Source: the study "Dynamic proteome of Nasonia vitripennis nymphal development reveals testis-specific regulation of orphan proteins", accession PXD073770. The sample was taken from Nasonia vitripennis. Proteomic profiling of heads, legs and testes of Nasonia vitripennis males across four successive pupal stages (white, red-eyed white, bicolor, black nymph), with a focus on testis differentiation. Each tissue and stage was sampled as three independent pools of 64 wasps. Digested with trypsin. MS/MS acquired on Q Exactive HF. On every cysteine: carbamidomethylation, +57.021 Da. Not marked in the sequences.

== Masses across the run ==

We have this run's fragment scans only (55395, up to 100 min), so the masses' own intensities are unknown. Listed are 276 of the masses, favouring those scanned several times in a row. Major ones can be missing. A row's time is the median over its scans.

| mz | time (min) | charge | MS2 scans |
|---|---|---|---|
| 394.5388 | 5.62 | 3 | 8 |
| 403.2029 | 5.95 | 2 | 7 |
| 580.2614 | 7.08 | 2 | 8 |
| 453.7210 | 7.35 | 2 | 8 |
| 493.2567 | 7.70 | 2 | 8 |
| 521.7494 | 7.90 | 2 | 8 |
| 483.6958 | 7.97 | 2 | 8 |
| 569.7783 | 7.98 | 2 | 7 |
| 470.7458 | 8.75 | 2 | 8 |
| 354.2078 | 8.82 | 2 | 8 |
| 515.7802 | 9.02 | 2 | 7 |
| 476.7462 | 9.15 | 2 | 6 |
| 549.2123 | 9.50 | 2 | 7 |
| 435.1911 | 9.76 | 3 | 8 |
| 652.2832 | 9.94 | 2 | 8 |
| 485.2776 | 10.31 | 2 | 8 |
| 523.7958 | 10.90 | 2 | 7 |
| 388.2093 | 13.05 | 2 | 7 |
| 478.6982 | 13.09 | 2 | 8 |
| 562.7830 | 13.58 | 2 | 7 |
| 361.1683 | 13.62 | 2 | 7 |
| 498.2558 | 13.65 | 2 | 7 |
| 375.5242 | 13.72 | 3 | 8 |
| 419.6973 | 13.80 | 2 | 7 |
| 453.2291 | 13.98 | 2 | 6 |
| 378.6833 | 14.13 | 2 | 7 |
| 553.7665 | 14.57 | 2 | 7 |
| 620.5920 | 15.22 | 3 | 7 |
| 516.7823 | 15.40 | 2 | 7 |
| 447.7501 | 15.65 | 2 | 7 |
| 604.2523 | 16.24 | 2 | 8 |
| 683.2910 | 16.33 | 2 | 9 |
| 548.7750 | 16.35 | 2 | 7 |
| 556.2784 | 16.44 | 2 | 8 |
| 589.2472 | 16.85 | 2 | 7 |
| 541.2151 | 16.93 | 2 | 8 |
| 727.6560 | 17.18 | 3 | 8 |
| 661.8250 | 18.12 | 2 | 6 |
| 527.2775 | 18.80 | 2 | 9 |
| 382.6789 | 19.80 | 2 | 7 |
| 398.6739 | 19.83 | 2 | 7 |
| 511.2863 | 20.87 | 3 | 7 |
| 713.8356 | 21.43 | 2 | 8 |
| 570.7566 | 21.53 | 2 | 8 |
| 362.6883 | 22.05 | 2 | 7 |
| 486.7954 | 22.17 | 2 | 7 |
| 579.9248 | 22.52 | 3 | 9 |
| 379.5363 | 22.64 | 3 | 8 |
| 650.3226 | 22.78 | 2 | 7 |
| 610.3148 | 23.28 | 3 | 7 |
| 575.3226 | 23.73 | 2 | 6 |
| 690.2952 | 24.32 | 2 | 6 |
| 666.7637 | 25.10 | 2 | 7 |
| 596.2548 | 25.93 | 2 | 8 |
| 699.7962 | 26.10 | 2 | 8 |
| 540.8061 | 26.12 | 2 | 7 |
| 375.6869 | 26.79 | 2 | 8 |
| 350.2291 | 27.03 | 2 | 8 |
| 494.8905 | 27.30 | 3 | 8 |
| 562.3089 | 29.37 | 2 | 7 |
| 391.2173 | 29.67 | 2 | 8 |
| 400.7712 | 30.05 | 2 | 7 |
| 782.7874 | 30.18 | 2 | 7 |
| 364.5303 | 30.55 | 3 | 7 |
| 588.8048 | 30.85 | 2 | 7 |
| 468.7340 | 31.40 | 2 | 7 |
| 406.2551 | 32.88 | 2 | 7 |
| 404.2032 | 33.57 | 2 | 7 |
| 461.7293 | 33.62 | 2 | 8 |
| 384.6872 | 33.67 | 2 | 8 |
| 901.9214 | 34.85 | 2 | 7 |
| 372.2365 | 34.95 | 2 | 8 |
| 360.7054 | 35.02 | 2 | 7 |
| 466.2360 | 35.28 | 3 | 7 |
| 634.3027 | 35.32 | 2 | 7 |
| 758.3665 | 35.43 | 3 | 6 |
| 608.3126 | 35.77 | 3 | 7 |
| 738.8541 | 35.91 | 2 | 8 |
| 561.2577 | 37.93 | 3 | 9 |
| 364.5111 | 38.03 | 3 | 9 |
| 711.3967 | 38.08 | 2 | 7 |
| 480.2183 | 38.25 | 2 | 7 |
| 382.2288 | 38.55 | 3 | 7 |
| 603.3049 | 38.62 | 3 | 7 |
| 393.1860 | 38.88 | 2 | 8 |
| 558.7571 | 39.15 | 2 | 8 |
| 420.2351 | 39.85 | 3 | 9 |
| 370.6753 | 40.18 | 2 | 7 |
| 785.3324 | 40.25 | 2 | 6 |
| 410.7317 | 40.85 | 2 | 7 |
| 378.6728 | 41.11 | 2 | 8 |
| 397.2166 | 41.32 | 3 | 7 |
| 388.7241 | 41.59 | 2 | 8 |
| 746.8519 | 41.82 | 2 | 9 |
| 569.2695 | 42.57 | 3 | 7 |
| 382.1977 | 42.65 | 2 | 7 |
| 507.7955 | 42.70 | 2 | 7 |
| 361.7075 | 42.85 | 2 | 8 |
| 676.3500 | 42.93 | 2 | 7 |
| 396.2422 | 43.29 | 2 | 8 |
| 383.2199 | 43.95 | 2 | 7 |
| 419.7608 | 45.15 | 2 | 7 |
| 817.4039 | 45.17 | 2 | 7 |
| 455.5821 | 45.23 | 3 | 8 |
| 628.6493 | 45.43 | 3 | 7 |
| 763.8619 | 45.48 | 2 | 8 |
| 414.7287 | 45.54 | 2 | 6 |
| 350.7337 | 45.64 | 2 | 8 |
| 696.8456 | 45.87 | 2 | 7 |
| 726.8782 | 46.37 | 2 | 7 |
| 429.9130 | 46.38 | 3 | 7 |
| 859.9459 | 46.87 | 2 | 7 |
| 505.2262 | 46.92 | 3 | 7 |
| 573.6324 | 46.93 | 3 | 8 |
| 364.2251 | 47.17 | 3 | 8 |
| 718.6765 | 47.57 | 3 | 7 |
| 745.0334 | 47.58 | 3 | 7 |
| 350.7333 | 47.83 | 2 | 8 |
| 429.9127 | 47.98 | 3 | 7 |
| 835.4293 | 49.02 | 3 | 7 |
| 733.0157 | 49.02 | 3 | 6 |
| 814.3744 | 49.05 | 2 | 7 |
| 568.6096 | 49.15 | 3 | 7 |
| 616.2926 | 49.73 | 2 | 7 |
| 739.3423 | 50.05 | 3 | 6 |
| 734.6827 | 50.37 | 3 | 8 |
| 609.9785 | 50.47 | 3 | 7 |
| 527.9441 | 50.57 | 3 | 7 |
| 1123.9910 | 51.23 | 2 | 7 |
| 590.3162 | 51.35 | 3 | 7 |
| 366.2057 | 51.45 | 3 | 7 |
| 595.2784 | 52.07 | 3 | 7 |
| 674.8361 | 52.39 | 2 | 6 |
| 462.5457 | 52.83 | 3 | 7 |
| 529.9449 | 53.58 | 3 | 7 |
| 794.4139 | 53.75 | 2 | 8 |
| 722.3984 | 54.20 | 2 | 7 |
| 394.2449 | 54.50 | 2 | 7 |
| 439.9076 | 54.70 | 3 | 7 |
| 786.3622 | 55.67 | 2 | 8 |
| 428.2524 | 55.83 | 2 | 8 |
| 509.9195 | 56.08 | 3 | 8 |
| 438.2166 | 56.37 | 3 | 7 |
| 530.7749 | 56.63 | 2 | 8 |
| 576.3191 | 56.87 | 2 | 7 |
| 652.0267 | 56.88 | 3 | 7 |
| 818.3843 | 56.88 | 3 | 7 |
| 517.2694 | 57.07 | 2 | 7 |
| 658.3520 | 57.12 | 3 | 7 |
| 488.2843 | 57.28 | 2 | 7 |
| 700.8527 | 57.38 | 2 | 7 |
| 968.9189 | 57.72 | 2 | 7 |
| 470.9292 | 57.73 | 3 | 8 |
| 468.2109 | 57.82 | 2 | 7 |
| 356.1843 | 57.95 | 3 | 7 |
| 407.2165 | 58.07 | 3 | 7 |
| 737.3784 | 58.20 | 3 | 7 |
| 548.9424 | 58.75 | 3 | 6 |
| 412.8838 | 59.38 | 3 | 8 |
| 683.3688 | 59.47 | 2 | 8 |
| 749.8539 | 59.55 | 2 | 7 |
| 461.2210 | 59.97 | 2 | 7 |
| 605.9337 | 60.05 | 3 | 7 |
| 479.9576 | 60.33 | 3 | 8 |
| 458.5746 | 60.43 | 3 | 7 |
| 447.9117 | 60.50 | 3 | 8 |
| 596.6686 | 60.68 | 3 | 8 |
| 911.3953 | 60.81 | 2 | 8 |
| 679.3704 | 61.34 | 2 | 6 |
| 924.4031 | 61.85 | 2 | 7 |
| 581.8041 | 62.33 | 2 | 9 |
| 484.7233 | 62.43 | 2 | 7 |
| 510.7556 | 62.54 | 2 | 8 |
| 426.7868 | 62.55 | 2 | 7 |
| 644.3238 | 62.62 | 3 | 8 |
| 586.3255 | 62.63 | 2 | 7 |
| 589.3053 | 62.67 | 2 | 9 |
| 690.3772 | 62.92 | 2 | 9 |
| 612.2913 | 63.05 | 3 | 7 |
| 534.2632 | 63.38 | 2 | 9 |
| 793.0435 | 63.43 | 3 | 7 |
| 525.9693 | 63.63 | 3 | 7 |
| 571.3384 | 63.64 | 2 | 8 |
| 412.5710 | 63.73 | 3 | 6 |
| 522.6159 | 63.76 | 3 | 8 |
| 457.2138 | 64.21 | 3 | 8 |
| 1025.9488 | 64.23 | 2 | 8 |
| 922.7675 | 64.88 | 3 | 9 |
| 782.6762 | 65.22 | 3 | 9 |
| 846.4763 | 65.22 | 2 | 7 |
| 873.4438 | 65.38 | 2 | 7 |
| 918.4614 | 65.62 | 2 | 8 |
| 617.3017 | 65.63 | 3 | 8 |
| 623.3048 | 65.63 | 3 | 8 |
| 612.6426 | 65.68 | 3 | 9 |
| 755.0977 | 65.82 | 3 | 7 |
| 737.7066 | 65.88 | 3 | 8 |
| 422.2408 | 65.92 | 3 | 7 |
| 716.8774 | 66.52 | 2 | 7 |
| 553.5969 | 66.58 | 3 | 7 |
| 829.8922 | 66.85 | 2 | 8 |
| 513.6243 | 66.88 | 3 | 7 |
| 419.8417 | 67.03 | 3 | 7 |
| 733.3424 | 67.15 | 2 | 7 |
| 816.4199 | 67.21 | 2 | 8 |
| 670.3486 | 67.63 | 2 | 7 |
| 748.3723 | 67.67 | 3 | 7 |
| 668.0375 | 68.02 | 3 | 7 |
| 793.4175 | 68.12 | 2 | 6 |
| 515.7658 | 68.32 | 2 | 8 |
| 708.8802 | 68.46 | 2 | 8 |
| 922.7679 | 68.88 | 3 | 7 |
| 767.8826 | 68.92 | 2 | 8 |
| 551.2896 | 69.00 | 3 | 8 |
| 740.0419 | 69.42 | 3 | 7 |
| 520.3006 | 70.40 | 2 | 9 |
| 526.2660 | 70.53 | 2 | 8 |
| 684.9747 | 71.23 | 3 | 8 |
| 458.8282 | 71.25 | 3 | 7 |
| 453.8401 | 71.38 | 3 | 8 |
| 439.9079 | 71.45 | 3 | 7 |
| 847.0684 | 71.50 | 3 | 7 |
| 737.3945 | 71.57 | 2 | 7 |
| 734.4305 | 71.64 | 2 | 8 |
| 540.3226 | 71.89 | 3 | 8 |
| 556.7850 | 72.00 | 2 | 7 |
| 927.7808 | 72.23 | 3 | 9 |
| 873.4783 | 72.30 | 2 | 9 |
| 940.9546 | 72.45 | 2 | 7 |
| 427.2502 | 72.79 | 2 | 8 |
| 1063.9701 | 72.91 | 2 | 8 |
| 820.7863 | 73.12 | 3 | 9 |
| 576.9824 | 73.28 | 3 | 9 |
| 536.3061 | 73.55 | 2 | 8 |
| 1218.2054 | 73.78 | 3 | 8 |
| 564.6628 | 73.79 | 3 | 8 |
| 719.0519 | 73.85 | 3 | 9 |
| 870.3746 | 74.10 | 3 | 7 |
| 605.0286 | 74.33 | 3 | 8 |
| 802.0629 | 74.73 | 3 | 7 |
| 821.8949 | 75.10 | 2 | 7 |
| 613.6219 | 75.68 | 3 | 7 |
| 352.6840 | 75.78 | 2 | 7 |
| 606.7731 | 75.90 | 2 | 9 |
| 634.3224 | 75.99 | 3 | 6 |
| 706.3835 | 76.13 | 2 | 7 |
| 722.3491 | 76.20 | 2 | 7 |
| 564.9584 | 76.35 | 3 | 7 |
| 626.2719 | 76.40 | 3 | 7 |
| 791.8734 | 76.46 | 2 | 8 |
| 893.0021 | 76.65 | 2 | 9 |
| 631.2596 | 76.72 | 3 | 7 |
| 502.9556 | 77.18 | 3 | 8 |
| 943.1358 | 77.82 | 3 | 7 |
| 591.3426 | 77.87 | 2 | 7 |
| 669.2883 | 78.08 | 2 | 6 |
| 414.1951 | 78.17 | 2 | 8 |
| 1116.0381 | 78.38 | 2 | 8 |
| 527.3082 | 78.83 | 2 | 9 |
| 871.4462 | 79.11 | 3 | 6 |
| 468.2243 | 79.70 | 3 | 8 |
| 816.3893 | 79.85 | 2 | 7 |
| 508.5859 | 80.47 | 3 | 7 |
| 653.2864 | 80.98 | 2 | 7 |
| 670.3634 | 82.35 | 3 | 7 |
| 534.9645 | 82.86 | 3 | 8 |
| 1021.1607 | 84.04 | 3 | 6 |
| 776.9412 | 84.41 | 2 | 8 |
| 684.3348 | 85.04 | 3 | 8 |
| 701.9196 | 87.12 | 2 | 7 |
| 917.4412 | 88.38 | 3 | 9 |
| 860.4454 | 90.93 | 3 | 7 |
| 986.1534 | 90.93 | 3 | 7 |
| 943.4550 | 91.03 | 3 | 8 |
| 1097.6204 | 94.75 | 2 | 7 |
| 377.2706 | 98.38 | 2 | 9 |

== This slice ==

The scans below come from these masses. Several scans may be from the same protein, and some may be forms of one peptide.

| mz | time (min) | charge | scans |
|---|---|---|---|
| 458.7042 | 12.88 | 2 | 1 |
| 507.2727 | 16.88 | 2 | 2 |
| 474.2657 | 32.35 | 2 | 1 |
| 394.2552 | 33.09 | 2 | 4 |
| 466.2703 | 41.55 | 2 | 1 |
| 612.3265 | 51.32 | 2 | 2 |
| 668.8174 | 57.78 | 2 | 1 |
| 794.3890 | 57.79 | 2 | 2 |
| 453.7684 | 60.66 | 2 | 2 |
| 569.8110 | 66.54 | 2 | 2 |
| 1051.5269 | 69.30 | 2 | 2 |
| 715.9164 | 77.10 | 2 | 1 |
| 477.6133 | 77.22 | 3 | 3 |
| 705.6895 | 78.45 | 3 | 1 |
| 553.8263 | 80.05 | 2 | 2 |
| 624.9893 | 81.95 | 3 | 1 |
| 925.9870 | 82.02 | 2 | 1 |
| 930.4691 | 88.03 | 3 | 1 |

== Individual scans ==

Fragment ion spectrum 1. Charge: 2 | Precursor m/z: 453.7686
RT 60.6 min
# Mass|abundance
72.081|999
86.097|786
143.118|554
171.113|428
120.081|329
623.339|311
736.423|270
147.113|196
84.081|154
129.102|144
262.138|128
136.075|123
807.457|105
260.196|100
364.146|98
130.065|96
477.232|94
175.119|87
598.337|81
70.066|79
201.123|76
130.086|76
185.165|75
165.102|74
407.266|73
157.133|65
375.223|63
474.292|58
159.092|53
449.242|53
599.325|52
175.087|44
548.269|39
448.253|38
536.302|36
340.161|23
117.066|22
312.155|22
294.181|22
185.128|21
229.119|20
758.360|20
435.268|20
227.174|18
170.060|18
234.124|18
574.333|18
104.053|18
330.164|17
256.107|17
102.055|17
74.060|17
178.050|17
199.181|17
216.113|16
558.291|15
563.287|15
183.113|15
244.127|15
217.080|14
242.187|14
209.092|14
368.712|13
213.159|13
Assigned peaks: y(1) at 147.113; y(2) at 260.196; y(3) at 407.266; y(4) at 536.302; y(5) at 623.339; y(6) at 736.423; y(6) 2+ at 368.712; y(7) at 807.457; b(2) at 171.113; y(1)-H2O at 129.102; y(1)-NH3 at 130.086; y(2)-H2O at 242.187; a(2) at 143.118; int(AI-CO) at 157.133; int(IS-H2O) at 183.113; int(AI) at 185.128; int(IS) at 201.123; int(SE) at 217.080; int(ISE-H2O) at 312.155; int(ISE) at 330.164; int(ISEF) at 477.232; imm. V at 72.081; imm. K-NH3 at 84.081; imm. L/I at 86.097; imm. E at 102.055; imm. F at 120.081
Proposed peptide: VAISEFIK (very high)
Source protein: Peptidase M20 dimerisation domain-containing protein (A0A7M7HCU2)

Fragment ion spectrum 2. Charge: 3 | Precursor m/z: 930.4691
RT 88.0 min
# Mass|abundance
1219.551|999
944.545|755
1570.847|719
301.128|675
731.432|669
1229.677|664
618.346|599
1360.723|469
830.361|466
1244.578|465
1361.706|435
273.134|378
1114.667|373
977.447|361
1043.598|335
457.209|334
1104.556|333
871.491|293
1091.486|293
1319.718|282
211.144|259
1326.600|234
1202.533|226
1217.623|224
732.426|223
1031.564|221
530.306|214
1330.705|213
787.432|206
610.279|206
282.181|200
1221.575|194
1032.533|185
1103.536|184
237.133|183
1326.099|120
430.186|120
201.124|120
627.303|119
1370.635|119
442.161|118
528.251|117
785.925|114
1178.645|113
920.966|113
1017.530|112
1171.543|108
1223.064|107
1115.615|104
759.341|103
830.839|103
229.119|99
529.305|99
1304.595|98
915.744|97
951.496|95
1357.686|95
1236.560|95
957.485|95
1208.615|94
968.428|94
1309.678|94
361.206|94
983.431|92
Assigned peaks: y(3) at 361.206; y(6) at 618.346; y(7) at 731.432; y(9) at 944.545; y(10) at 1043.598; y(11) at 1114.667; y(12) at 1229.677; y(13) at 1360.723; y(15) at 1570.847; y(15) 2+ at 785.925; b(2) at 237.133; b(8) at 759.341; b(10) at 977.447; b(11) at 1091.486; b(12) at 1219.551; b(12) 2+ at 610.279; b(12)-NH3 at 1202.533; int(SL) at 201.124; int(PL) at 211.144; int(PLMD) at 457.209; int(PLMDA) at 528.251
Proposed peptide: VHSGTYGGAFNQPLMDAVNVIGSLVDK (very high)
Source protein: Peptidase M20 dimerisation domain-containing protein (A0A7M7HCU2)

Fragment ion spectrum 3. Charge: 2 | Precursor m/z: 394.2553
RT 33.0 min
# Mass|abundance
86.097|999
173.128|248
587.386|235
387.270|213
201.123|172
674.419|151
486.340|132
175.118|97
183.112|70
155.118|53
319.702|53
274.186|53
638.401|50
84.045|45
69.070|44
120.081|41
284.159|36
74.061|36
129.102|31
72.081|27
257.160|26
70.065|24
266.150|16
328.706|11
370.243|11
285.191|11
Assigned peaks: y(1) at 175.118; y(2) at 274.186; y(3) at 387.270; y(4) at 486.340; y(5) at 587.386; y(6) at 674.419; b(2) at 201.123; y(2)-NH3 at 257.160; y(3)-NH3 at 370.243; y(5)-H2O 2+ at 285.191; y(6)-H2O 2+ at 328.706; b(2)-H2O at 183.112; b(3)-H2O at 284.159; a(2) at 173.128; imm. V at 72.081; imm. T at 74.061; imm. L/I at 86.097
Proposed peptide: ISTVIVR (very high)
Source protein: T-complex protein 1 subunit theta (100116313, A0A7M7J578)

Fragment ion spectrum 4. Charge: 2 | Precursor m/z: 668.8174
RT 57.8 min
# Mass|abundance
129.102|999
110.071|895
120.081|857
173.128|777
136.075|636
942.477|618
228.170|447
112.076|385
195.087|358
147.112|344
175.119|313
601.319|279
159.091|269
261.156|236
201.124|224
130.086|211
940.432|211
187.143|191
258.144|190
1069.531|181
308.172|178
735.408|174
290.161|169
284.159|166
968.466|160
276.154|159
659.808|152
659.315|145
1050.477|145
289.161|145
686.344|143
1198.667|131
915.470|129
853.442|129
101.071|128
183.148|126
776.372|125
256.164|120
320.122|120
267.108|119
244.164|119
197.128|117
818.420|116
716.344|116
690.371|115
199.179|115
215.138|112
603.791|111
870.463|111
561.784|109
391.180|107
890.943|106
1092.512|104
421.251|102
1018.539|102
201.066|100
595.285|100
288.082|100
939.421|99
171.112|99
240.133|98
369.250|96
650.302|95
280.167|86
Assigned peaks: y(1) at 147.112; y(2) at 261.156; y(5) at 686.344; y(7) at 870.463; y(10) 2+ at 595.285; b(3) at 320.122; y(1)-H2O at 129.102; y(1)-NH3 at 130.086; y(7)-NH3 at 853.442; p-H2O 2+ at 659.808; imm. F at 120.081; imm. Y at 136.075
Proposed peptide: FGDM[Oxidation]ALYYVNK (very high)
Source protein: T-complex protein 1 subunit theta (100116313, A0A7M7J578)

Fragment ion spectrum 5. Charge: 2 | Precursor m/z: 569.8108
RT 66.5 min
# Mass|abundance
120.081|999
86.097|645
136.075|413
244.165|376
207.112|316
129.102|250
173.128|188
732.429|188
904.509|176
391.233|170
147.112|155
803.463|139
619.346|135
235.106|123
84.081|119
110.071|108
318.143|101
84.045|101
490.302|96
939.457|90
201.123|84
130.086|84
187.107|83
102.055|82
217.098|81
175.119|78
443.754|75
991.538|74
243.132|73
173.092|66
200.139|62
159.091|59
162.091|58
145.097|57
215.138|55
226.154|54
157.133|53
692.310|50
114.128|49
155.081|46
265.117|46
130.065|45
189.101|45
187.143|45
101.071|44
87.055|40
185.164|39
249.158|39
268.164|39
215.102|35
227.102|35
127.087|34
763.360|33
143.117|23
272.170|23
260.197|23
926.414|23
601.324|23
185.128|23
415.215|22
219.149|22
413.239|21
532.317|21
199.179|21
Assigned peaks: y(1) at 147.112; y(2) at 244.165; y(3) at 391.233; y(4) at 490.302; y(5) at 619.346; y(6) at 732.429; y(7) at 803.463; y(8) at 904.509; y(9) at 991.538; b(2) at 235.106; y(1)-H2O at 129.102; y(1)-NH3 at 130.086; y(2)-H2O at 226.154; y(5)-H2O at 601.324; y(8)-H2O 2+ at 443.754; b(2)-H2O at 217.098; b(3)-H2O at 318.143; a(2) at 207.112; int(TA-CO) at 145.097; int(TA-H2O) at 155.081; int(AL-CO) at 157.133; int(TA) at 173.092; int(AL) at 185.128; int(LE-CO) at 215.138; int(LE) at 243.132; int(ALEV) at 413.239; int(TALE) at 415.215; imm. E-H2O at 84.045; imm. K-NH3 at 84.081; imm. L/I at 86.097; imm. E at 102.055; imm. F at 120.081
Proposed peptide: FSTALEVFPK (very high)
Source protein: T-complex protein 1 subunit theta (100116313, A0A7M7J578)

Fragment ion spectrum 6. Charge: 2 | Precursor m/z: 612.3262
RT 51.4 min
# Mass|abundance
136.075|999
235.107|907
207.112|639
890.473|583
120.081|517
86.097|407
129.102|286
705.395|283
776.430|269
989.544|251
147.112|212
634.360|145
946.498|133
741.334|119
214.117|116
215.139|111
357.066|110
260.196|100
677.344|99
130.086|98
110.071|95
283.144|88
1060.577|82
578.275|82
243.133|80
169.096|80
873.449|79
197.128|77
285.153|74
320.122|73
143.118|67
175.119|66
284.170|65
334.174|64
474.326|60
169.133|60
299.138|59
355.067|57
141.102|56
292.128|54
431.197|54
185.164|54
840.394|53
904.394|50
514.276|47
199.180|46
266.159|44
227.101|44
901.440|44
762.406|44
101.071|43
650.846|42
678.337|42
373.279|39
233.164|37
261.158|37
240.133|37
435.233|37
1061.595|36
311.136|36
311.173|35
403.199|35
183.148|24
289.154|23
Assigned peaks: y(1) at 147.112; y(2) at 260.196; y(3) at 373.279; y(4) at 474.326; y(5) at 634.360; y(6) at 705.395; y(7) at 776.430; y(8) at 890.473; y(9) at 989.544; y(10) at 1060.577; b(2) at 235.107; b(3) at 334.174; y(1)-H2O at 129.102; y(1)-NH3 at 130.086; y(8)-NH3 at 873.449; a(2) at 207.112; int(TI-H2O) at 197.128; int(VN) at 214.117; int(TI) at 215.139; int(AVN) at 285.153; imm. L/I at 86.097; imm. Y at 136.075
Proposed peptide: YAVNAACTILK (very high)
Source protein: T-complex protein 1 subunit theta (100116313, A0A7M7J578)

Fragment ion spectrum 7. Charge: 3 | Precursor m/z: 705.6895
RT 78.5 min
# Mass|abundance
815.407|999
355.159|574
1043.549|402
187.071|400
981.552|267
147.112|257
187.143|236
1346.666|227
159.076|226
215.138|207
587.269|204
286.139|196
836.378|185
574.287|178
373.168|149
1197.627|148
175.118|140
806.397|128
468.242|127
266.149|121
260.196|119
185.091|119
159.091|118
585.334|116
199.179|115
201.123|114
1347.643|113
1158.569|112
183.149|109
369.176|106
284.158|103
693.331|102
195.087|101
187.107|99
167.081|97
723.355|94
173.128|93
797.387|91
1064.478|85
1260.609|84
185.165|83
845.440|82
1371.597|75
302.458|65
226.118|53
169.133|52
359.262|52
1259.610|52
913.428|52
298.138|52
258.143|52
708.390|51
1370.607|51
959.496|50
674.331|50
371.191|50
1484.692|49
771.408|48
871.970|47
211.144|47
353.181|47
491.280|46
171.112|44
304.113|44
Assigned peaks: y(1) at 147.112; y(2) at 260.196; y(3) at 359.262; y(6) at 708.390; y(7) at 845.440; y(9) at 1043.549; y(10) at 1158.569; y(11) at 1259.610; y(12) at 1346.666; y(13) 2+ at 723.355; y(15) 2+ at 815.407; b(2) at 187.071; b(3) at 286.139; b(4) at 373.168; y(15)-H2O 2+ at 806.397; b(4)-H2O at 355.159; b(5)-H2O at 468.242; a(2) at 159.076; a(3) at 258.143; int(PS-H2O) at 167.081; int(AV) at 171.112; int(SI-CO) at 173.128; int(IP-CO) at 183.149; int(PS) at 185.091; int(VS) at 187.107; int(SI) at 201.123; int(IP) at 211.144; int(PSV-H2O) at 266.149; int(PSV) at 284.158; int(STD) at 304.113; int(PSVS) at 371.191; int(PSVSTD) at 587.269
Proposed peptide: DAVSIPSVSTDPTHFSDVLK (very high)
Source protein: Peptidase M20 dimerisation domain-containing protein (A0A7M7HCU2)

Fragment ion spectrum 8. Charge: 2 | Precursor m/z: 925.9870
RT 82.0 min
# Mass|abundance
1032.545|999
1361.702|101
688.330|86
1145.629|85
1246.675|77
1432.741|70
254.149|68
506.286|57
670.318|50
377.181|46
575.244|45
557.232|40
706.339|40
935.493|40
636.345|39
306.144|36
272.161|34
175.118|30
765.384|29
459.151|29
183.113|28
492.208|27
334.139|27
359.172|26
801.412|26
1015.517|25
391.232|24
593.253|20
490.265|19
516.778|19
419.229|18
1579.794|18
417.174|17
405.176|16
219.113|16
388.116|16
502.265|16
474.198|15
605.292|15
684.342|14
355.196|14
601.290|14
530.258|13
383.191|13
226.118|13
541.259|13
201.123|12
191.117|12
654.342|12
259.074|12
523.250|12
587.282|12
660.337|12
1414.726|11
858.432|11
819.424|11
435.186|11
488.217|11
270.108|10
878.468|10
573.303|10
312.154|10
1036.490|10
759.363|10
Assigned peaks: y(1) at 175.118; y(5) at 636.345; y(6) at 765.384; y(7) at 878.468; y(8) at 935.493; y(9) at 1032.545; y(9) 2+ at 516.778; y(10) at 1145.629; y(11) at 1246.675; y(12) at 1361.702; y(13) at 1432.741; b(2) at 201.123; b(3) at 272.161; b(4) at 419.229; b(5) at 490.265; b(6) at 605.292; b(7) at 706.339; b(8) at 819.424; y(9)-NH3 at 1015.517; y(13)-H2O at 1414.726; b(2)-H2O at 183.113; b(3)-H2O at 254.149; b(6)-H2O at 587.282; b(7)-H2O at 688.330; b(8)-H2O at 801.412; a(4) at 391.232; int(AF-CO) at 191.117; int(AF) at 219.113; int(SAF) at 306.144; int(FAD) at 334.139; int(SAFA) at 377.181; int(AFAD) at 405.176; int(FADT) at 435.186; int(EQYA) at 492.208
Proposed peptide: ISAFADTIPGLEQYAVR (very high)
Source protein: T-complex protein 1 subunit theta (100116313, A0A7M7J578)

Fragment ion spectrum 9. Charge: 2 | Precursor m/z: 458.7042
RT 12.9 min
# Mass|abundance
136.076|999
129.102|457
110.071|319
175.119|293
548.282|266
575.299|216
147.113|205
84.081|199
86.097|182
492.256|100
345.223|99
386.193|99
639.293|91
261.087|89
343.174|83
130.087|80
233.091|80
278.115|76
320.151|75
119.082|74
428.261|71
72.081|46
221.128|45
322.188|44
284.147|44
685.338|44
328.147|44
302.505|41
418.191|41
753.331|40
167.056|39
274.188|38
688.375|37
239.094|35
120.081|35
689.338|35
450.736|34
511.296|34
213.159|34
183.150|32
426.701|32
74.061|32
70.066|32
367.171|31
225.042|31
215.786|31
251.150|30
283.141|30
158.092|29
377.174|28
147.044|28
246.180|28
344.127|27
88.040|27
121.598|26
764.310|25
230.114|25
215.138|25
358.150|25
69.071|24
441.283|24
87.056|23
Assigned peaks: y(1) at 175.119; y(2) at 274.188; y(3) at 345.223; y(4) at 492.256; y(5) at 639.293; y(5) 2+ at 320.151; y(6) at 753.331; y(6) 2+ at 377.174; b(2) at 278.115; y(1)-NH3 at 158.092; y(4)-CH4SO at 428.261; y(5)-CH4SO at 575.299; y(6)-CH4SO at 689.338; b(2)-NH3 at 261.087; imm. V at 72.081; imm. N at 87.056; imm. Y at 136.076
Proposed peptide: YNM[Oxidation]M[Oxidation]AVR (very high)
Source protein: T-complex protein 1 subunit theta (100116313, A0A7M7J578)

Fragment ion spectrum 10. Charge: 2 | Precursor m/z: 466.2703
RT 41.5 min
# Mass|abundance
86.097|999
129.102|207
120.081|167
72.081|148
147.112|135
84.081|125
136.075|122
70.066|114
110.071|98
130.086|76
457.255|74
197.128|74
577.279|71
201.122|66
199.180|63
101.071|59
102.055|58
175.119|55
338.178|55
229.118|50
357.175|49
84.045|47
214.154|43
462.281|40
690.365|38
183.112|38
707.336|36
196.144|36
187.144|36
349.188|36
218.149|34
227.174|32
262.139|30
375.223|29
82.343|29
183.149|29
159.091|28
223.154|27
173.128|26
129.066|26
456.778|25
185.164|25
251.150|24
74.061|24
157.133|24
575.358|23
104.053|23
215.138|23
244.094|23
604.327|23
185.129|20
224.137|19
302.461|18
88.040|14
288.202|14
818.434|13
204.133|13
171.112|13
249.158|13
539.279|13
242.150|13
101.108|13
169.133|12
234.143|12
Assigned peaks: y(1) at 147.112; y(2) at 218.149; y(3) at 349.188; y(5) at 575.358; y(7) at 818.434; b(2) at 229.118; b(3) at 357.175; y(1)-H2O at 129.102; y(1)-NH3 at 130.086; a(2) at 201.122; p-H2O 2+ at 457.255; int(II-CO) at 199.180; int(QI-CO) at 214.154; int(II) at 227.174; int(QI) at 242.150; int(DQ) at 244.094; imm. Q-NH3 at 84.045; imm. K-NH3 at 84.081; imm. L/I at 86.097; imm. D at 88.040; imm. Q at 101.071; imm. K at 101.108; imm. M at 104.053
Proposed peptide: IDQIIMAK (high)
Source protein: T-complex protein 1 subunit theta (100116313, A0A7M7J578)

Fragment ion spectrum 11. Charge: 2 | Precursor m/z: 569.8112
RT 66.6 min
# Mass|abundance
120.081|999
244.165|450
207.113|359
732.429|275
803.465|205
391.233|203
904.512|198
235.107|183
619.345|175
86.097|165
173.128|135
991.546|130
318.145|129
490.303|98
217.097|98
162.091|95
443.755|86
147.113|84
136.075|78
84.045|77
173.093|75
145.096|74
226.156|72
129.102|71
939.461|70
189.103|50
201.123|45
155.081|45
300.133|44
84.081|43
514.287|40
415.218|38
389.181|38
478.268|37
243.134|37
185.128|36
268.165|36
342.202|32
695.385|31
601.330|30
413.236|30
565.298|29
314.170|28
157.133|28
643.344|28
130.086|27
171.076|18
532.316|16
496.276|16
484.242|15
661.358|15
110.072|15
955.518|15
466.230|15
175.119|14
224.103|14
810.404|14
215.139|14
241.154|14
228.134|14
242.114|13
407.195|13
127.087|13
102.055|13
The same precursor as scan 5 and at about the same time. Shared peaks include that scan's y(2), y(3), y(4), y(5), y(6), y(7), y(8) and y(9).
Assigned peaks: y(1) at 147.113; y(2) at 244.165; y(3) at 391.233; y(4) at 490.303; y(5) at 619.345; y(6) at 732.429; y(7) at 803.465; y(8) at 904.512; y(9) at 991.546; y(9) 2+ at 496.276; b(2) at 235.107; b(4) at 407.195; y(1)-H2O at 129.102; y(1)-NH3 at 130.086; y(2)-H2O at 226.156; y(5)-H2O at 601.330; y(8)-H2O 2+ at 443.755; b(2)-H2O at 217.097; b(3)-H2O at 318.145; b(4)-H2O at 389.181; a(2) at 207.113; int(TA-CO) at 145.096; int(TA-H2O) at 155.081; int(AL-CO) at 157.133; int(TA) at 173.093; int(AL) at 185.128; int(LE-CO) at 215.139; int(LE) at 243.134; int(ALE) at 314.170; int(LEV) at 342.202; int(TALE) at 415.218; imm. E-H2O at 84.045; imm. K-NH3 at 84.081; imm. L/I at 86.097; imm. E at 102.055; imm. F at 120.081
Proposed peptide: FSTALEVFPK (very high)
Source protein: T-complex protein 1 subunit theta (100116313, A0A7M7J578)

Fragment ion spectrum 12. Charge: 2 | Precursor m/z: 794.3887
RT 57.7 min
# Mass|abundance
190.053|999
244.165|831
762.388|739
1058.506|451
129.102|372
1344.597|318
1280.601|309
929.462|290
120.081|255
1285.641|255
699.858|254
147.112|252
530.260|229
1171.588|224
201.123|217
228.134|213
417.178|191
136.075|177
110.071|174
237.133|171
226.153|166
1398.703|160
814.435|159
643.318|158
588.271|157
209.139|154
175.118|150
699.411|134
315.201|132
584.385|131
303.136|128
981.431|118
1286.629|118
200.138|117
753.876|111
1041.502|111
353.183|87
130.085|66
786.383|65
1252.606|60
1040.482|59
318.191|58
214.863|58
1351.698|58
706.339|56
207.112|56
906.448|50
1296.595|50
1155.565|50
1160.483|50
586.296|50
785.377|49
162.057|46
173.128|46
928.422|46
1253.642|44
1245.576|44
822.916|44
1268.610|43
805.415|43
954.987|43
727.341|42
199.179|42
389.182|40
Assigned peaks: y(1) at 147.112; y(2) at 244.165; y(3) at 315.201; y(5) at 584.385; y(6) at 699.411; y(7) at 814.435; y(8) at 929.462; y(9) at 1058.506; y(10) at 1171.588; y(10) 2+ at 586.296; y(11) at 1285.641; y(11) 2+ at 643.318; y(12) at 1398.703; y(12) 2+ at 699.858; b(1) at 190.053; b(2) at 303.136; b(3) at 417.178; b(4) at 530.260; b(9) at 1160.483; b(11) at 1344.597; y(1)-H2O at 129.102; y(1)-NH3 at 130.085; y(2)-H2O at 226.153; y(9)-H2O at 1040.482; y(11)-NH3 at 1268.610; b(11)-CH4SO at 1280.601; a(1) at 162.057; a(3) at 389.182; p-CH4SO 2+ at 762.388; p-H2O 2+ at 785.377; int(LN-CO) at 200.138; int(LN) at 228.134
Proposed peptide: [Acetyl]-M[Oxidation]LNLEDDDRIAPK (very high)
Source protein: Peptidase M20 dimerisation domain-containing protein (A0A7M7HCU2)

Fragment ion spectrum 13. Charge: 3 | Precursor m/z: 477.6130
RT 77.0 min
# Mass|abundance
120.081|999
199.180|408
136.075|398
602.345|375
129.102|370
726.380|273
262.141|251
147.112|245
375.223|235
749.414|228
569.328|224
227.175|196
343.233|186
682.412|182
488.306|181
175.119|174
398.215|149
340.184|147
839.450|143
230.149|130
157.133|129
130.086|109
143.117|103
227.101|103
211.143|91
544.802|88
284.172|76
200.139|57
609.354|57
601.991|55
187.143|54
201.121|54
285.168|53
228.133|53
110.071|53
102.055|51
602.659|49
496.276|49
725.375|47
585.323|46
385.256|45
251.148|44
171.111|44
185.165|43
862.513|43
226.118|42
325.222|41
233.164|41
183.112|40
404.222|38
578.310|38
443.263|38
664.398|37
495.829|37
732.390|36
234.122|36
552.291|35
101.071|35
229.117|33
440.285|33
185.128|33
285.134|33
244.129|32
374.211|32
Assigned peaks: y(1) at 147.112; y(2) at 262.141; y(3) at 375.223; y(4) at 488.306; y(5) at 602.345; y(6) at 749.414; y(7) at 862.513; y(8) 2+ at 496.276; y(9) 2+ at 544.802; b(2) at 230.149; b(3) at 343.233; b(4) at 440.285; b(5) at 569.328; b(5) 2+ at 285.168; b(6) at 682.412; y(1)-H2O at 129.102; y(1)-NH3 at 130.086; y(2)-H2O at 244.129; y(5)-NH3 at 585.323; y(6)-NH3 at 732.390; b(3)-H2O at 325.222; b(6)-H2O at 664.398; int(LI-CO) at 199.180; int(NL-CO) at 200.139; int(ID-CO) at 201.121; int(IP) at 211.143; int(PE) at 227.101; int(LI) at 227.175; int(NL) at 228.133; int(ID) at 229.117; int(IPE) at 340.184; imm. E at 102.055; imm. F at 120.081
Proposed peptide: TKIPELFNLIDK (very high)
Source protein: Peptidase M20 dimerisation domain-containing protein (A0A7M7HCU2)

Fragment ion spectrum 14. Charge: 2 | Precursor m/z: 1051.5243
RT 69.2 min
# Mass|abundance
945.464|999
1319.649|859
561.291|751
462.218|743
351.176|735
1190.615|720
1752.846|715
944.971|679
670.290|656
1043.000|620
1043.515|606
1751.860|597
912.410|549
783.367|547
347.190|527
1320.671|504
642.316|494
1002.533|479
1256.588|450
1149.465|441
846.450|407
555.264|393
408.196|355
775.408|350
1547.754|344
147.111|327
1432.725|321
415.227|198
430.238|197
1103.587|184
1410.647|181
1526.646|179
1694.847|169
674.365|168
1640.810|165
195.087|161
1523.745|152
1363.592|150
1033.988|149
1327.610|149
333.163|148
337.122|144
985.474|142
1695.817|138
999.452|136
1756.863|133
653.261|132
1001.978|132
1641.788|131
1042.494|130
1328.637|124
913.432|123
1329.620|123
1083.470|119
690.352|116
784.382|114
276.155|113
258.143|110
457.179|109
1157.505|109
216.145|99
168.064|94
Assigned peaks: y(1) at 147.111; y(2) at 276.155; y(3) at 347.190; y(4) at 462.218; y(5) at 561.291; y(6) at 674.365; y(7) at 775.408; y(8) at 846.450; y(10) at 1002.533; y(11) at 1103.587; y(12) at 1190.615; y(13) at 1319.649; y(14) at 1432.725; y(15) at 1547.754; y(16) at 1694.847; y(17) at 1751.860; y(18) 2+ at 944.971; y(19) 2+ at 1001.978; b(3) at 351.176; b(4) at 408.196; b(5) at 555.264; b(6) at 670.290; b(7) at 783.367; b(8) at 912.410; b(9) at 999.452; b(11) at 1157.505; b(12) at 1256.588; b(13) at 1327.610; b(16) at 1640.810; y(2)-H2O at 258.143; b(3)-H2O at 333.163; b(6)-NH3 at 653.261; b(10)-NH3 at 1083.470; b(14)-H2O at 1410.647; b(15)-H2O at 1523.745; p-H2O 2+ at 1042.494; p-NH3 2+ at 1043.000; int(HG) at 195.087; int(HGFD) at 457.179; y(18) 2+ 13C at 945.464
Proposed peptide: VNHGFDIESTGVATIVDAEK (very high)
Source protein: T-complex protein 1 subunit theta (100116313, A0A7M7J578)

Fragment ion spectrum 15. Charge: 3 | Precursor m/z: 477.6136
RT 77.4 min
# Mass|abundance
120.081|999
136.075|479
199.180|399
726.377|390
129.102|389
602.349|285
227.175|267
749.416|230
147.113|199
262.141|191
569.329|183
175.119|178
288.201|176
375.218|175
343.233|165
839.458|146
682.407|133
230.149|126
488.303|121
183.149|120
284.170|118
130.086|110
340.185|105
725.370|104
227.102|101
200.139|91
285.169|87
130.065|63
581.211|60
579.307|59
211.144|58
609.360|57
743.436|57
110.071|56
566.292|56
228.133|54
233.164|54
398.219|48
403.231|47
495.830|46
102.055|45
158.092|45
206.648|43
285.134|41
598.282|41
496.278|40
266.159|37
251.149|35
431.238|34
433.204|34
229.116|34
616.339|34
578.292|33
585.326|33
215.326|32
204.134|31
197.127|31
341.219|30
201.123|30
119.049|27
Same precursor as scan 13 and at about the same time. Recurring here: scan 13's b(6), y(1), y(2), y(3), y(4), y(5), y(6) and y(8) 2+.
Assigned peaks: y(1) at 147.113; y(2) at 262.141; y(3) at 375.218; y(4) at 488.303; y(5) at 602.349; y(6) at 749.416; y(8) 2+ at 496.278; b(2) at 230.149; b(3) at 343.233; b(5) at 569.329; b(5) 2+ at 285.169; b(6) at 682.407; y(1)-H2O at 129.102; y(1)-NH3 at 130.086; y(5)-NH3 at 585.326; int(IP-CO) at 183.149; int(LI-CO) at 199.180; int(NL-CO) at 200.139; int(ID-CO) at 201.123; int(IP) at 211.144; int(PE) at 227.102; int(LI) at 227.175; int(NL) at 228.133; int(ID) at 229.116; int(IPE) at 340.185; int(NLI) at 341.219; imm. E at 102.055; imm. F at 120.081
Proposed peptide: TKIPELFNLIDK (very high)
Source protein: Peptidase M20 dimerisation domain-containing protein (A0A7M7HCU2)

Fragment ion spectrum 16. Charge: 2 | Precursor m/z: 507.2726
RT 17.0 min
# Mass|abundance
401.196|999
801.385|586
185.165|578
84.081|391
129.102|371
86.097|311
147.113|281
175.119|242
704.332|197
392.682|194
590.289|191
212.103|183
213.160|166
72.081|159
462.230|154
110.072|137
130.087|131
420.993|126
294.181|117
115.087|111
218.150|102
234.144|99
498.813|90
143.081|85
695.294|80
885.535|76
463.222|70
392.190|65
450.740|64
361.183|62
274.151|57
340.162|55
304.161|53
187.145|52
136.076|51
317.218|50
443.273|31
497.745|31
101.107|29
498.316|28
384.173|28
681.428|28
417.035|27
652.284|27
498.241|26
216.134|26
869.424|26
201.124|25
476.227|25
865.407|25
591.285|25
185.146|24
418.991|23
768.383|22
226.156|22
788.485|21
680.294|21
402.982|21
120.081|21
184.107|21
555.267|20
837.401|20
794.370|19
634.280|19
Assigned peaks: y(1) at 175.119; y(3) at 361.183; y(4) at 462.230; y(5) at 590.289; y(6) at 704.332; y(7) at 801.385; y(7) 2+ at 401.196; b(2) at 213.160; y(7)-H2O 2+ at 392.190; y(7)-NH3 2+ at 392.682; a(2) at 185.165; int(PN-CO) at 184.107; int(PN) at 212.103; int(PNQ) at 340.162; imm. V at 72.081; imm. L/I at 86.097
Proposed peptide: LVPNQTADR (very high)
Source protein: Peptidase M20 dimerisation domain-containing protein (A0A7M7HCU2)

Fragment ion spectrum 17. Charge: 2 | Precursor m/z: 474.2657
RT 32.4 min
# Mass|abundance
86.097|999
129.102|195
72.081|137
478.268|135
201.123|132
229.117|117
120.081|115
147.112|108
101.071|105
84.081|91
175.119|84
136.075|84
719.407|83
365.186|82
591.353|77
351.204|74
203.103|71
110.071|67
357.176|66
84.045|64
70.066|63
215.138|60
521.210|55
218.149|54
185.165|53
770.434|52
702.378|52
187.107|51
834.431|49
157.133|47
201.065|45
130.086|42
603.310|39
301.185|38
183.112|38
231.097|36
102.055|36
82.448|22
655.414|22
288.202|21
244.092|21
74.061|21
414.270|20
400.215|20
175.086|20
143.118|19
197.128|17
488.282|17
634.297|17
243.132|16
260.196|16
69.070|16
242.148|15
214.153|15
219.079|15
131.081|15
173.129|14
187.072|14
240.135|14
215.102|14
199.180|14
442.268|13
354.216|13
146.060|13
Compared with scan 10, this peptide measures about 15.99 Da heavier. The peaks in common include scan 10's b(2), b(3), y(1) and y(2). Moved by the same mass: that scan's y(3) to 365.186, y(5) to 591.353, y(7) to 834.431.
Assigned peaks: y(1) at 147.112; y(2) at 218.149; y(3) at 365.186; y(4) at 478.268; y(5) at 591.353; y(6) at 719.407; y(7) at 834.431; b(2) at 229.117; b(3) at 357.176; y(1)-H2O at 129.102; y(1)-NH3 at 130.086; y(3)-CH4SO at 301.185; y(4)-CH4SO at 414.270; y(6)-CH4SO at 655.414; y(6)-NH3 at 702.378; y(7)-CH4SO at 770.434; a(2) at 201.123; int(QI-CO) at 214.153; int(M[Oxidation]A) at 219.079; int(QI) at 242.148; int(DQ) at 244.092; imm. Q-NH3 at 84.045; imm. K-NH3 at 84.081; imm. L/I at 86.097; imm. Q at 101.071
Proposed peptide: IDQIIM[Oxidation]AK (very high)
Source protein: T-complex protein 1 subunit theta (100116313, A0A7M7J578)

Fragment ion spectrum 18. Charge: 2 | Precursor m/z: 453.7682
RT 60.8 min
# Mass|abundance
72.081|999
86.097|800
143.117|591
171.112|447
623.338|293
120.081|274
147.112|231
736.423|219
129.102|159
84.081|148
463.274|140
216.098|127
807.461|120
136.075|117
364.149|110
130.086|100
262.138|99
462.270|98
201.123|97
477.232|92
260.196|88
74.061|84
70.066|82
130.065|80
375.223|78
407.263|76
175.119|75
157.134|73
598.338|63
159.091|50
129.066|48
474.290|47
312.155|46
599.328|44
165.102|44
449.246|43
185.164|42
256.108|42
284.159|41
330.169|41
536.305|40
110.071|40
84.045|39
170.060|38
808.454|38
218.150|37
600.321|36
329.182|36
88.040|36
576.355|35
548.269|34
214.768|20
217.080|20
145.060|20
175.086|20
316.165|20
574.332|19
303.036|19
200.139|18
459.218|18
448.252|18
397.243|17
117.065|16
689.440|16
Same precursor as scan 1 and at about the same time. Recurring here: that scan's b(2), y(1), y(2), y(3), y(4), y(5), y(6) and y(7).
Assigned peaks: y(1) at 147.112; y(2) at 260.196; y(3) at 407.263; y(4) at 536.305; y(5) at 623.338; y(6) at 736.423; y(7) at 807.461; b(2) at 171.112; y(1)-H2O at 129.102; y(1)-NH3 at 130.086; a(2) at 143.117; int(IS) at 201.123; int(SE) at 217.080; int(SEF) at 364.149; int(ISEF) at 477.232; imm. V at 72.081; imm. E-H2O at 84.045; imm. K-NH3 at 84.081; imm. L/I at 86.097; imm. F at 120.081
Proposed peptide: VAISEFIK (very high)
Source protein: Peptidase M20 dimerisation domain-containing protein (A0A7M7HCU2)

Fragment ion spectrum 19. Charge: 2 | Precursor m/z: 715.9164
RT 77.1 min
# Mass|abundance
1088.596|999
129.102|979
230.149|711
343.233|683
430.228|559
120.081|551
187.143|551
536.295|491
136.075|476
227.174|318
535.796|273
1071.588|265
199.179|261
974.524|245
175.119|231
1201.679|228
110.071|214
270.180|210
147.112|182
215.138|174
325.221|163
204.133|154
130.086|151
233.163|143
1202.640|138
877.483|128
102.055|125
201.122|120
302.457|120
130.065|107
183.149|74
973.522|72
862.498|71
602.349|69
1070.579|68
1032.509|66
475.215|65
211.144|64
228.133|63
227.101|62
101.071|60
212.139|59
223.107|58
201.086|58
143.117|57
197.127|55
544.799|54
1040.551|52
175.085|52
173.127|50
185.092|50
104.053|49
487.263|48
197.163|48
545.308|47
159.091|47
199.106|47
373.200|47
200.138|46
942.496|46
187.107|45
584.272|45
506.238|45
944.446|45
The same neutral mass as scan 15, in a different charge state and at about the same time. The peaks in common include that scan's b(2), b(3), y(1) and y(5).
Assigned peaks: y(1) at 147.112; y(5) at 602.349; y(7) at 862.498; y(9) at 1088.596; y(9) 2+ at 544.799; y(10) at 1201.679; b(2) at 230.149; b(3) at 343.233; y(1)-H2O at 129.102; y(1)-NH3 at 130.086; y(8)-H2O at 973.522; y(8)-NH3 at 974.524; y(9)-H2O at 1070.579; y(9)-H2O 2+ at 535.796; b(2)-H2O at 212.139; b(3)-H2O at 325.221; int(IP-CO) at 183.149; int(PE-CO) at 199.106; int(LI-CO) at 199.179; int(NL-CO) at 200.138; int(IP) at 211.144; int(PE) at 227.101; int(LI) at 227.174; int(NL) at 228.133; imm. E at 102.055; imm. F at 120.081
Proposed peptide: TKIPELFNLIDK (high)
Source protein: Peptidase M20 dimerisation domain-containing protein (A0A7M7HCU2)

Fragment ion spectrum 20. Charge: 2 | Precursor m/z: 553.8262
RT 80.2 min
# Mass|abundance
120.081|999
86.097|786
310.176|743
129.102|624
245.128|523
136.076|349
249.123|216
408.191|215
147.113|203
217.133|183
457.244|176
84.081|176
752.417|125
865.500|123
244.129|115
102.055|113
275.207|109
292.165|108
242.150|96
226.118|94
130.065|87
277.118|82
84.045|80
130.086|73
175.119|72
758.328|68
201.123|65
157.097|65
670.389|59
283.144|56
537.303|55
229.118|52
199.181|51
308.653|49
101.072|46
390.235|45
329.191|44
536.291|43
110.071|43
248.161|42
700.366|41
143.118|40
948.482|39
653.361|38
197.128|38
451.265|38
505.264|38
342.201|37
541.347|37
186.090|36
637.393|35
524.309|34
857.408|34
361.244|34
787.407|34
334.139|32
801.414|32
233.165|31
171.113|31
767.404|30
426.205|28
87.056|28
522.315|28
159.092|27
Assigned peaks: y(1) at 147.113; y(2) at 248.161; y(3) at 361.244; y(4) at 524.309; y(5) at 637.393; y(6) at 752.417; y(7) at 865.500; b(3) at 242.150; y(1)-H2O at 129.102; y(1)-NH3 at 130.086; a(2) at 101.072; int(ILD) at 342.201; int(LDLY) at 505.264; imm. K-NH3 at 84.081; imm. L/I at 86.097; imm. Y at 136.076
Proposed peptide: AGILDLYLTK (very high)
Source protein: T-complex protein 1 subunit theta (100116313, A0A7M7J578)

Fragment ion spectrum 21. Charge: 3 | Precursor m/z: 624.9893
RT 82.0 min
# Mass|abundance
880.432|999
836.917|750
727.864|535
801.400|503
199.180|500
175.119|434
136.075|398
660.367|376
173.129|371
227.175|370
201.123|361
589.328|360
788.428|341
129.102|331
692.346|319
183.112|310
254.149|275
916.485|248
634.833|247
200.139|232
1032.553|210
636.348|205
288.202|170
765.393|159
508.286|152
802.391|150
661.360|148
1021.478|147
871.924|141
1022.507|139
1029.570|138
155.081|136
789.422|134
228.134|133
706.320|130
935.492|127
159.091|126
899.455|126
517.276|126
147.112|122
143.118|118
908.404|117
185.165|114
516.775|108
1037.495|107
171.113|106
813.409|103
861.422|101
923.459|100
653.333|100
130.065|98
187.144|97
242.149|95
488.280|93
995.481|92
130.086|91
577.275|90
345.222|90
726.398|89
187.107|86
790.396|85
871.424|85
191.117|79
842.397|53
Relative to scan 8, the neutral mass is about 21.99 Da heavier. The peaks in common include that scan's b(2), y(1), y(5), y(6), y(8), y(9) and y(9) 2+.
Assigned peaks: y(1) at 175.119; y(3) at 345.222; y(4) at 508.286; y(5) at 636.348; y(6) at 765.393; y(8) at 935.492; y(9) at 1032.553; y(9) 2+ at 516.775; y(12) 2+ at 692.346; y(13) 2+ at 727.864; y(14) 2+ at 801.400; y(15) 2+ at 836.917; y(16) 2+ at 880.432; b(2) at 201.123; b(10) at 995.481; y(16)-H2O 2+ at 871.424; y(16)-NH3 2+ at 871.924; b(2)-H2O at 183.112; b(3)-H2O at 254.149; a(2) at 173.129; int(GL-CO) at 143.118; int(PG) at 155.081; int(GL) at 171.113; imm. Y at 136.075; y(9) 2+ 13C at 517.276
Proposed peptide: ISAFADTIPGLEQYAVR, carrying a sodium ion in place of a proton (+21.982 Da) at an undetermined site (high)
Source protein: T-complex protein 1 subunit theta (100116313, A0A7M7J578)

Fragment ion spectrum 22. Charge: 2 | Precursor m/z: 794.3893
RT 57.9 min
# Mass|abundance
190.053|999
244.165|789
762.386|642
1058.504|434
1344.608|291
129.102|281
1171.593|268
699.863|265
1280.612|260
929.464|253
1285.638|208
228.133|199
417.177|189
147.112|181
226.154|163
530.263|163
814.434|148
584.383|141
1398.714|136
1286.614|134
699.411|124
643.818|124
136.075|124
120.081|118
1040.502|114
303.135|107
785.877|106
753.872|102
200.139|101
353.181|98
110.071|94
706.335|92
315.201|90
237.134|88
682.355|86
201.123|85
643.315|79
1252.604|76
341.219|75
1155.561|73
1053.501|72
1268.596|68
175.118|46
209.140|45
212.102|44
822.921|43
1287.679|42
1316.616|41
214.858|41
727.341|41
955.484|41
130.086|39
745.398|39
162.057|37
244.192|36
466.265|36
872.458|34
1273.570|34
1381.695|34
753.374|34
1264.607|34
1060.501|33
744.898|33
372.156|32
Same precursor as scan 12 and at about the same time. Recurring here: scan 12's y(7), y(8), y(9), y(10), y(11), y(11) 2+, y(12) and y(12) 2+.
Assigned peaks: y(1) at 147.112; y(2) at 244.165; y(3) at 315.201; y(5) at 584.383; y(6) at 699.411; y(7) at 814.434; y(8) at 929.464; y(9) at 1058.504; y(10) at 1171.593; y(11) at 1285.638; y(11) 2+ at 643.315; y(12) at 1398.714; y(12) 2+ at 699.863; b(1) at 190.053; b(2) at 303.135; b(3) at 417.177; b(4) at 530.263; b(10) at 1273.570; b(11) at 1344.608; y(1)-H2O at 129.102; y(1)-NH3 at 130.086; y(2)-H2O at 226.154; y(9)-H2O at 1040.502; y(11)-NH3 at 1268.596; y(12)-NH3 at 1381.695; b(3)-CH4SO at 353.181; b(4)-CH4SO at 466.265; b(11)-CH4SO at 1280.612; a(1) at 162.057; a(11) at 1316.616; p-CH4SO 2+ at 762.386; p-NH3 2+ at 785.877; int(LN-CO) at 200.139; int(LN) at 228.133; int(LNL) at 341.219; y(11) 2+ 13C at 643.818
Proposed peptide: [Acetyl]-M[Oxidation]LNLEDDDRIAPK (very high)
Source protein: Peptidase M20 dimerisation domain-containing protein (A0A7M7HCU2)

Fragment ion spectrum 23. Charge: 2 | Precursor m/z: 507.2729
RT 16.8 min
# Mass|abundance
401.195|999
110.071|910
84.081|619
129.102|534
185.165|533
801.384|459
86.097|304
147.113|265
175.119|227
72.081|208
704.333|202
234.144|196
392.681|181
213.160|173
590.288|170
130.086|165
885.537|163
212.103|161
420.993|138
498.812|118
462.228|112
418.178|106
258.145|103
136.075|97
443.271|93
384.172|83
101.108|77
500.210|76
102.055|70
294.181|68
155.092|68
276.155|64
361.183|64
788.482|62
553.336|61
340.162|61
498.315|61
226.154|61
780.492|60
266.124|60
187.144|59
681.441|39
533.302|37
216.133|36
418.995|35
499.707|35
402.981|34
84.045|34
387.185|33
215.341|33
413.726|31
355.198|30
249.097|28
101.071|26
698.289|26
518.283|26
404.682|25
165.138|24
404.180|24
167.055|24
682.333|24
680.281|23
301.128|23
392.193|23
The same precursor as scan 16 and at about the same time. Recurring here: that scan's b(2), y(1), y(3), y(4), y(5), y(6), y(7) and y(7) 2+.
Assigned peaks: y(1) at 175.119; y(3) at 361.183; y(4) at 462.228; y(5) at 590.288; y(6) at 704.333; y(7) at 801.384; y(7) 2+ at 401.195; b(2) at 213.160; y(7)-H2O 2+ at 392.193; y(7)-NH3 2+ at 392.681; a(2) at 185.165; int(PN) at 212.103; int(PNQ) at 340.162; imm. V at 72.081; imm. Q-NH3 at 84.045; imm. L/I at 86.097; imm. Q at 101.071
Proposed peptide: LVPNQTADR (very high)
Source protein: Peptidase M20 dimerisation domain-containing protein (A0A7M7HCU2)

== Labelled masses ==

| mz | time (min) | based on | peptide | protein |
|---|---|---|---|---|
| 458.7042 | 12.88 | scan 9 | YNM[Oxidation]M[Oxidation]AVR | T-complex protein 1 subunit theta (A0A7M7J578) |
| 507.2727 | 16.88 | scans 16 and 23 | LVPNQTADR | Peptidase M20 dimerisation domain-containing protein (A0A7M7HCU2) |
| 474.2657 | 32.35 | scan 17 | IDQIIM[Oxidation]AK | T-complex protein 1 subunit theta (A0A7M7J578) |
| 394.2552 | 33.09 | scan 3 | ISTVIVR | T-complex protein 1 subunit theta (A0A7M7J578) |
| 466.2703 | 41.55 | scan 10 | IDQIIMAK | T-complex protein 1 subunit theta (A0A7M7J578) |
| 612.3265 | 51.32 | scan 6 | YAVNAACTILK | T-complex protein 1 subunit theta (A0A7M7J578) |
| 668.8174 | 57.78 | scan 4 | FGDM[Oxidation]ALYYVNK | T-complex protein 1 subunit theta (A0A7M7J578) |
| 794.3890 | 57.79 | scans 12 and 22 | [Acetyl]-M[Oxidation]LNLEDDDRIAPK | Peptidase M20 dimerisation domain-containing protein (A0A7M7HCU2) |
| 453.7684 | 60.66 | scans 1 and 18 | VAISEFIK | Peptidase M20 dimerisation domain-containing protein (A0A7M7HCU2) |
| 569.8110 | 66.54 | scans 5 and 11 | FSTALEVFPK | T-complex protein 1 subunit theta (A0A7M7J578) |
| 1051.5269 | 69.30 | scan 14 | VNHGFDIESTGVATIVDAEK | T-complex protein 1 subunit theta (A0A7M7J578) |
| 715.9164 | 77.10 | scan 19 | TKIPELFNLIDK | Peptidase M20 dimerisation domain-containing protein (A0A7M7HCU2) |
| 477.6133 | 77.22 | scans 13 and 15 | TKIPELFNLIDK | Peptidase M20 dimerisation domain-containing protein (A0A7M7HCU2) |
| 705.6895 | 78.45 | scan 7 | DAVSIPSVSTDPTHFSDVLK | Peptidase M20 dimerisation domain-containing protein (A0A7M7HCU2) |
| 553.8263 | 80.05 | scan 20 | AGILDLYLTK | T-complex protein 1 subunit theta (A0A7M7J578) |
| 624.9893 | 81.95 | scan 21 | ISAFADTIPGLEQYAVR, carrying a sodium ion in place of a proton (+21.982 Da) at an undetermined site | T-complex protein 1 subunit theta (A0A7M7J578) |
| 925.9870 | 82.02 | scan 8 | ISAFADTIPGLEQYAVR | T-complex protein 1 subunit theta (A0A7M7J578) |
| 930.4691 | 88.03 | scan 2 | VHSGTYGGAFNQPLMDAVNVIGSLVDK | Peptidase M20 dimerisation domain-containing protein (A0A7M7HCU2) |

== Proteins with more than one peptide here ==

- Scans 1, 2, 7, 12, 13, 15, 16, 18, 19, 22 and 23: 6 peptides of Peptidase M20 dimerisation domain-containing protein (A0A7M7HCU2). These scans cover residues 1-25, 36-55, 232-258, 262-269 and 352-360 of its 485 residues.
- Scans 3, 4, 5, 6, 8, 9, 10, 11, 14, 17, 20 and 21: 9 peptides of T-complex protein 1 subunit theta (100116313, A0A7M7J578). These scans cover residues 302-319, 377-383, 428-444, 446-455, 481-510 and 516-534 of its 552 residues.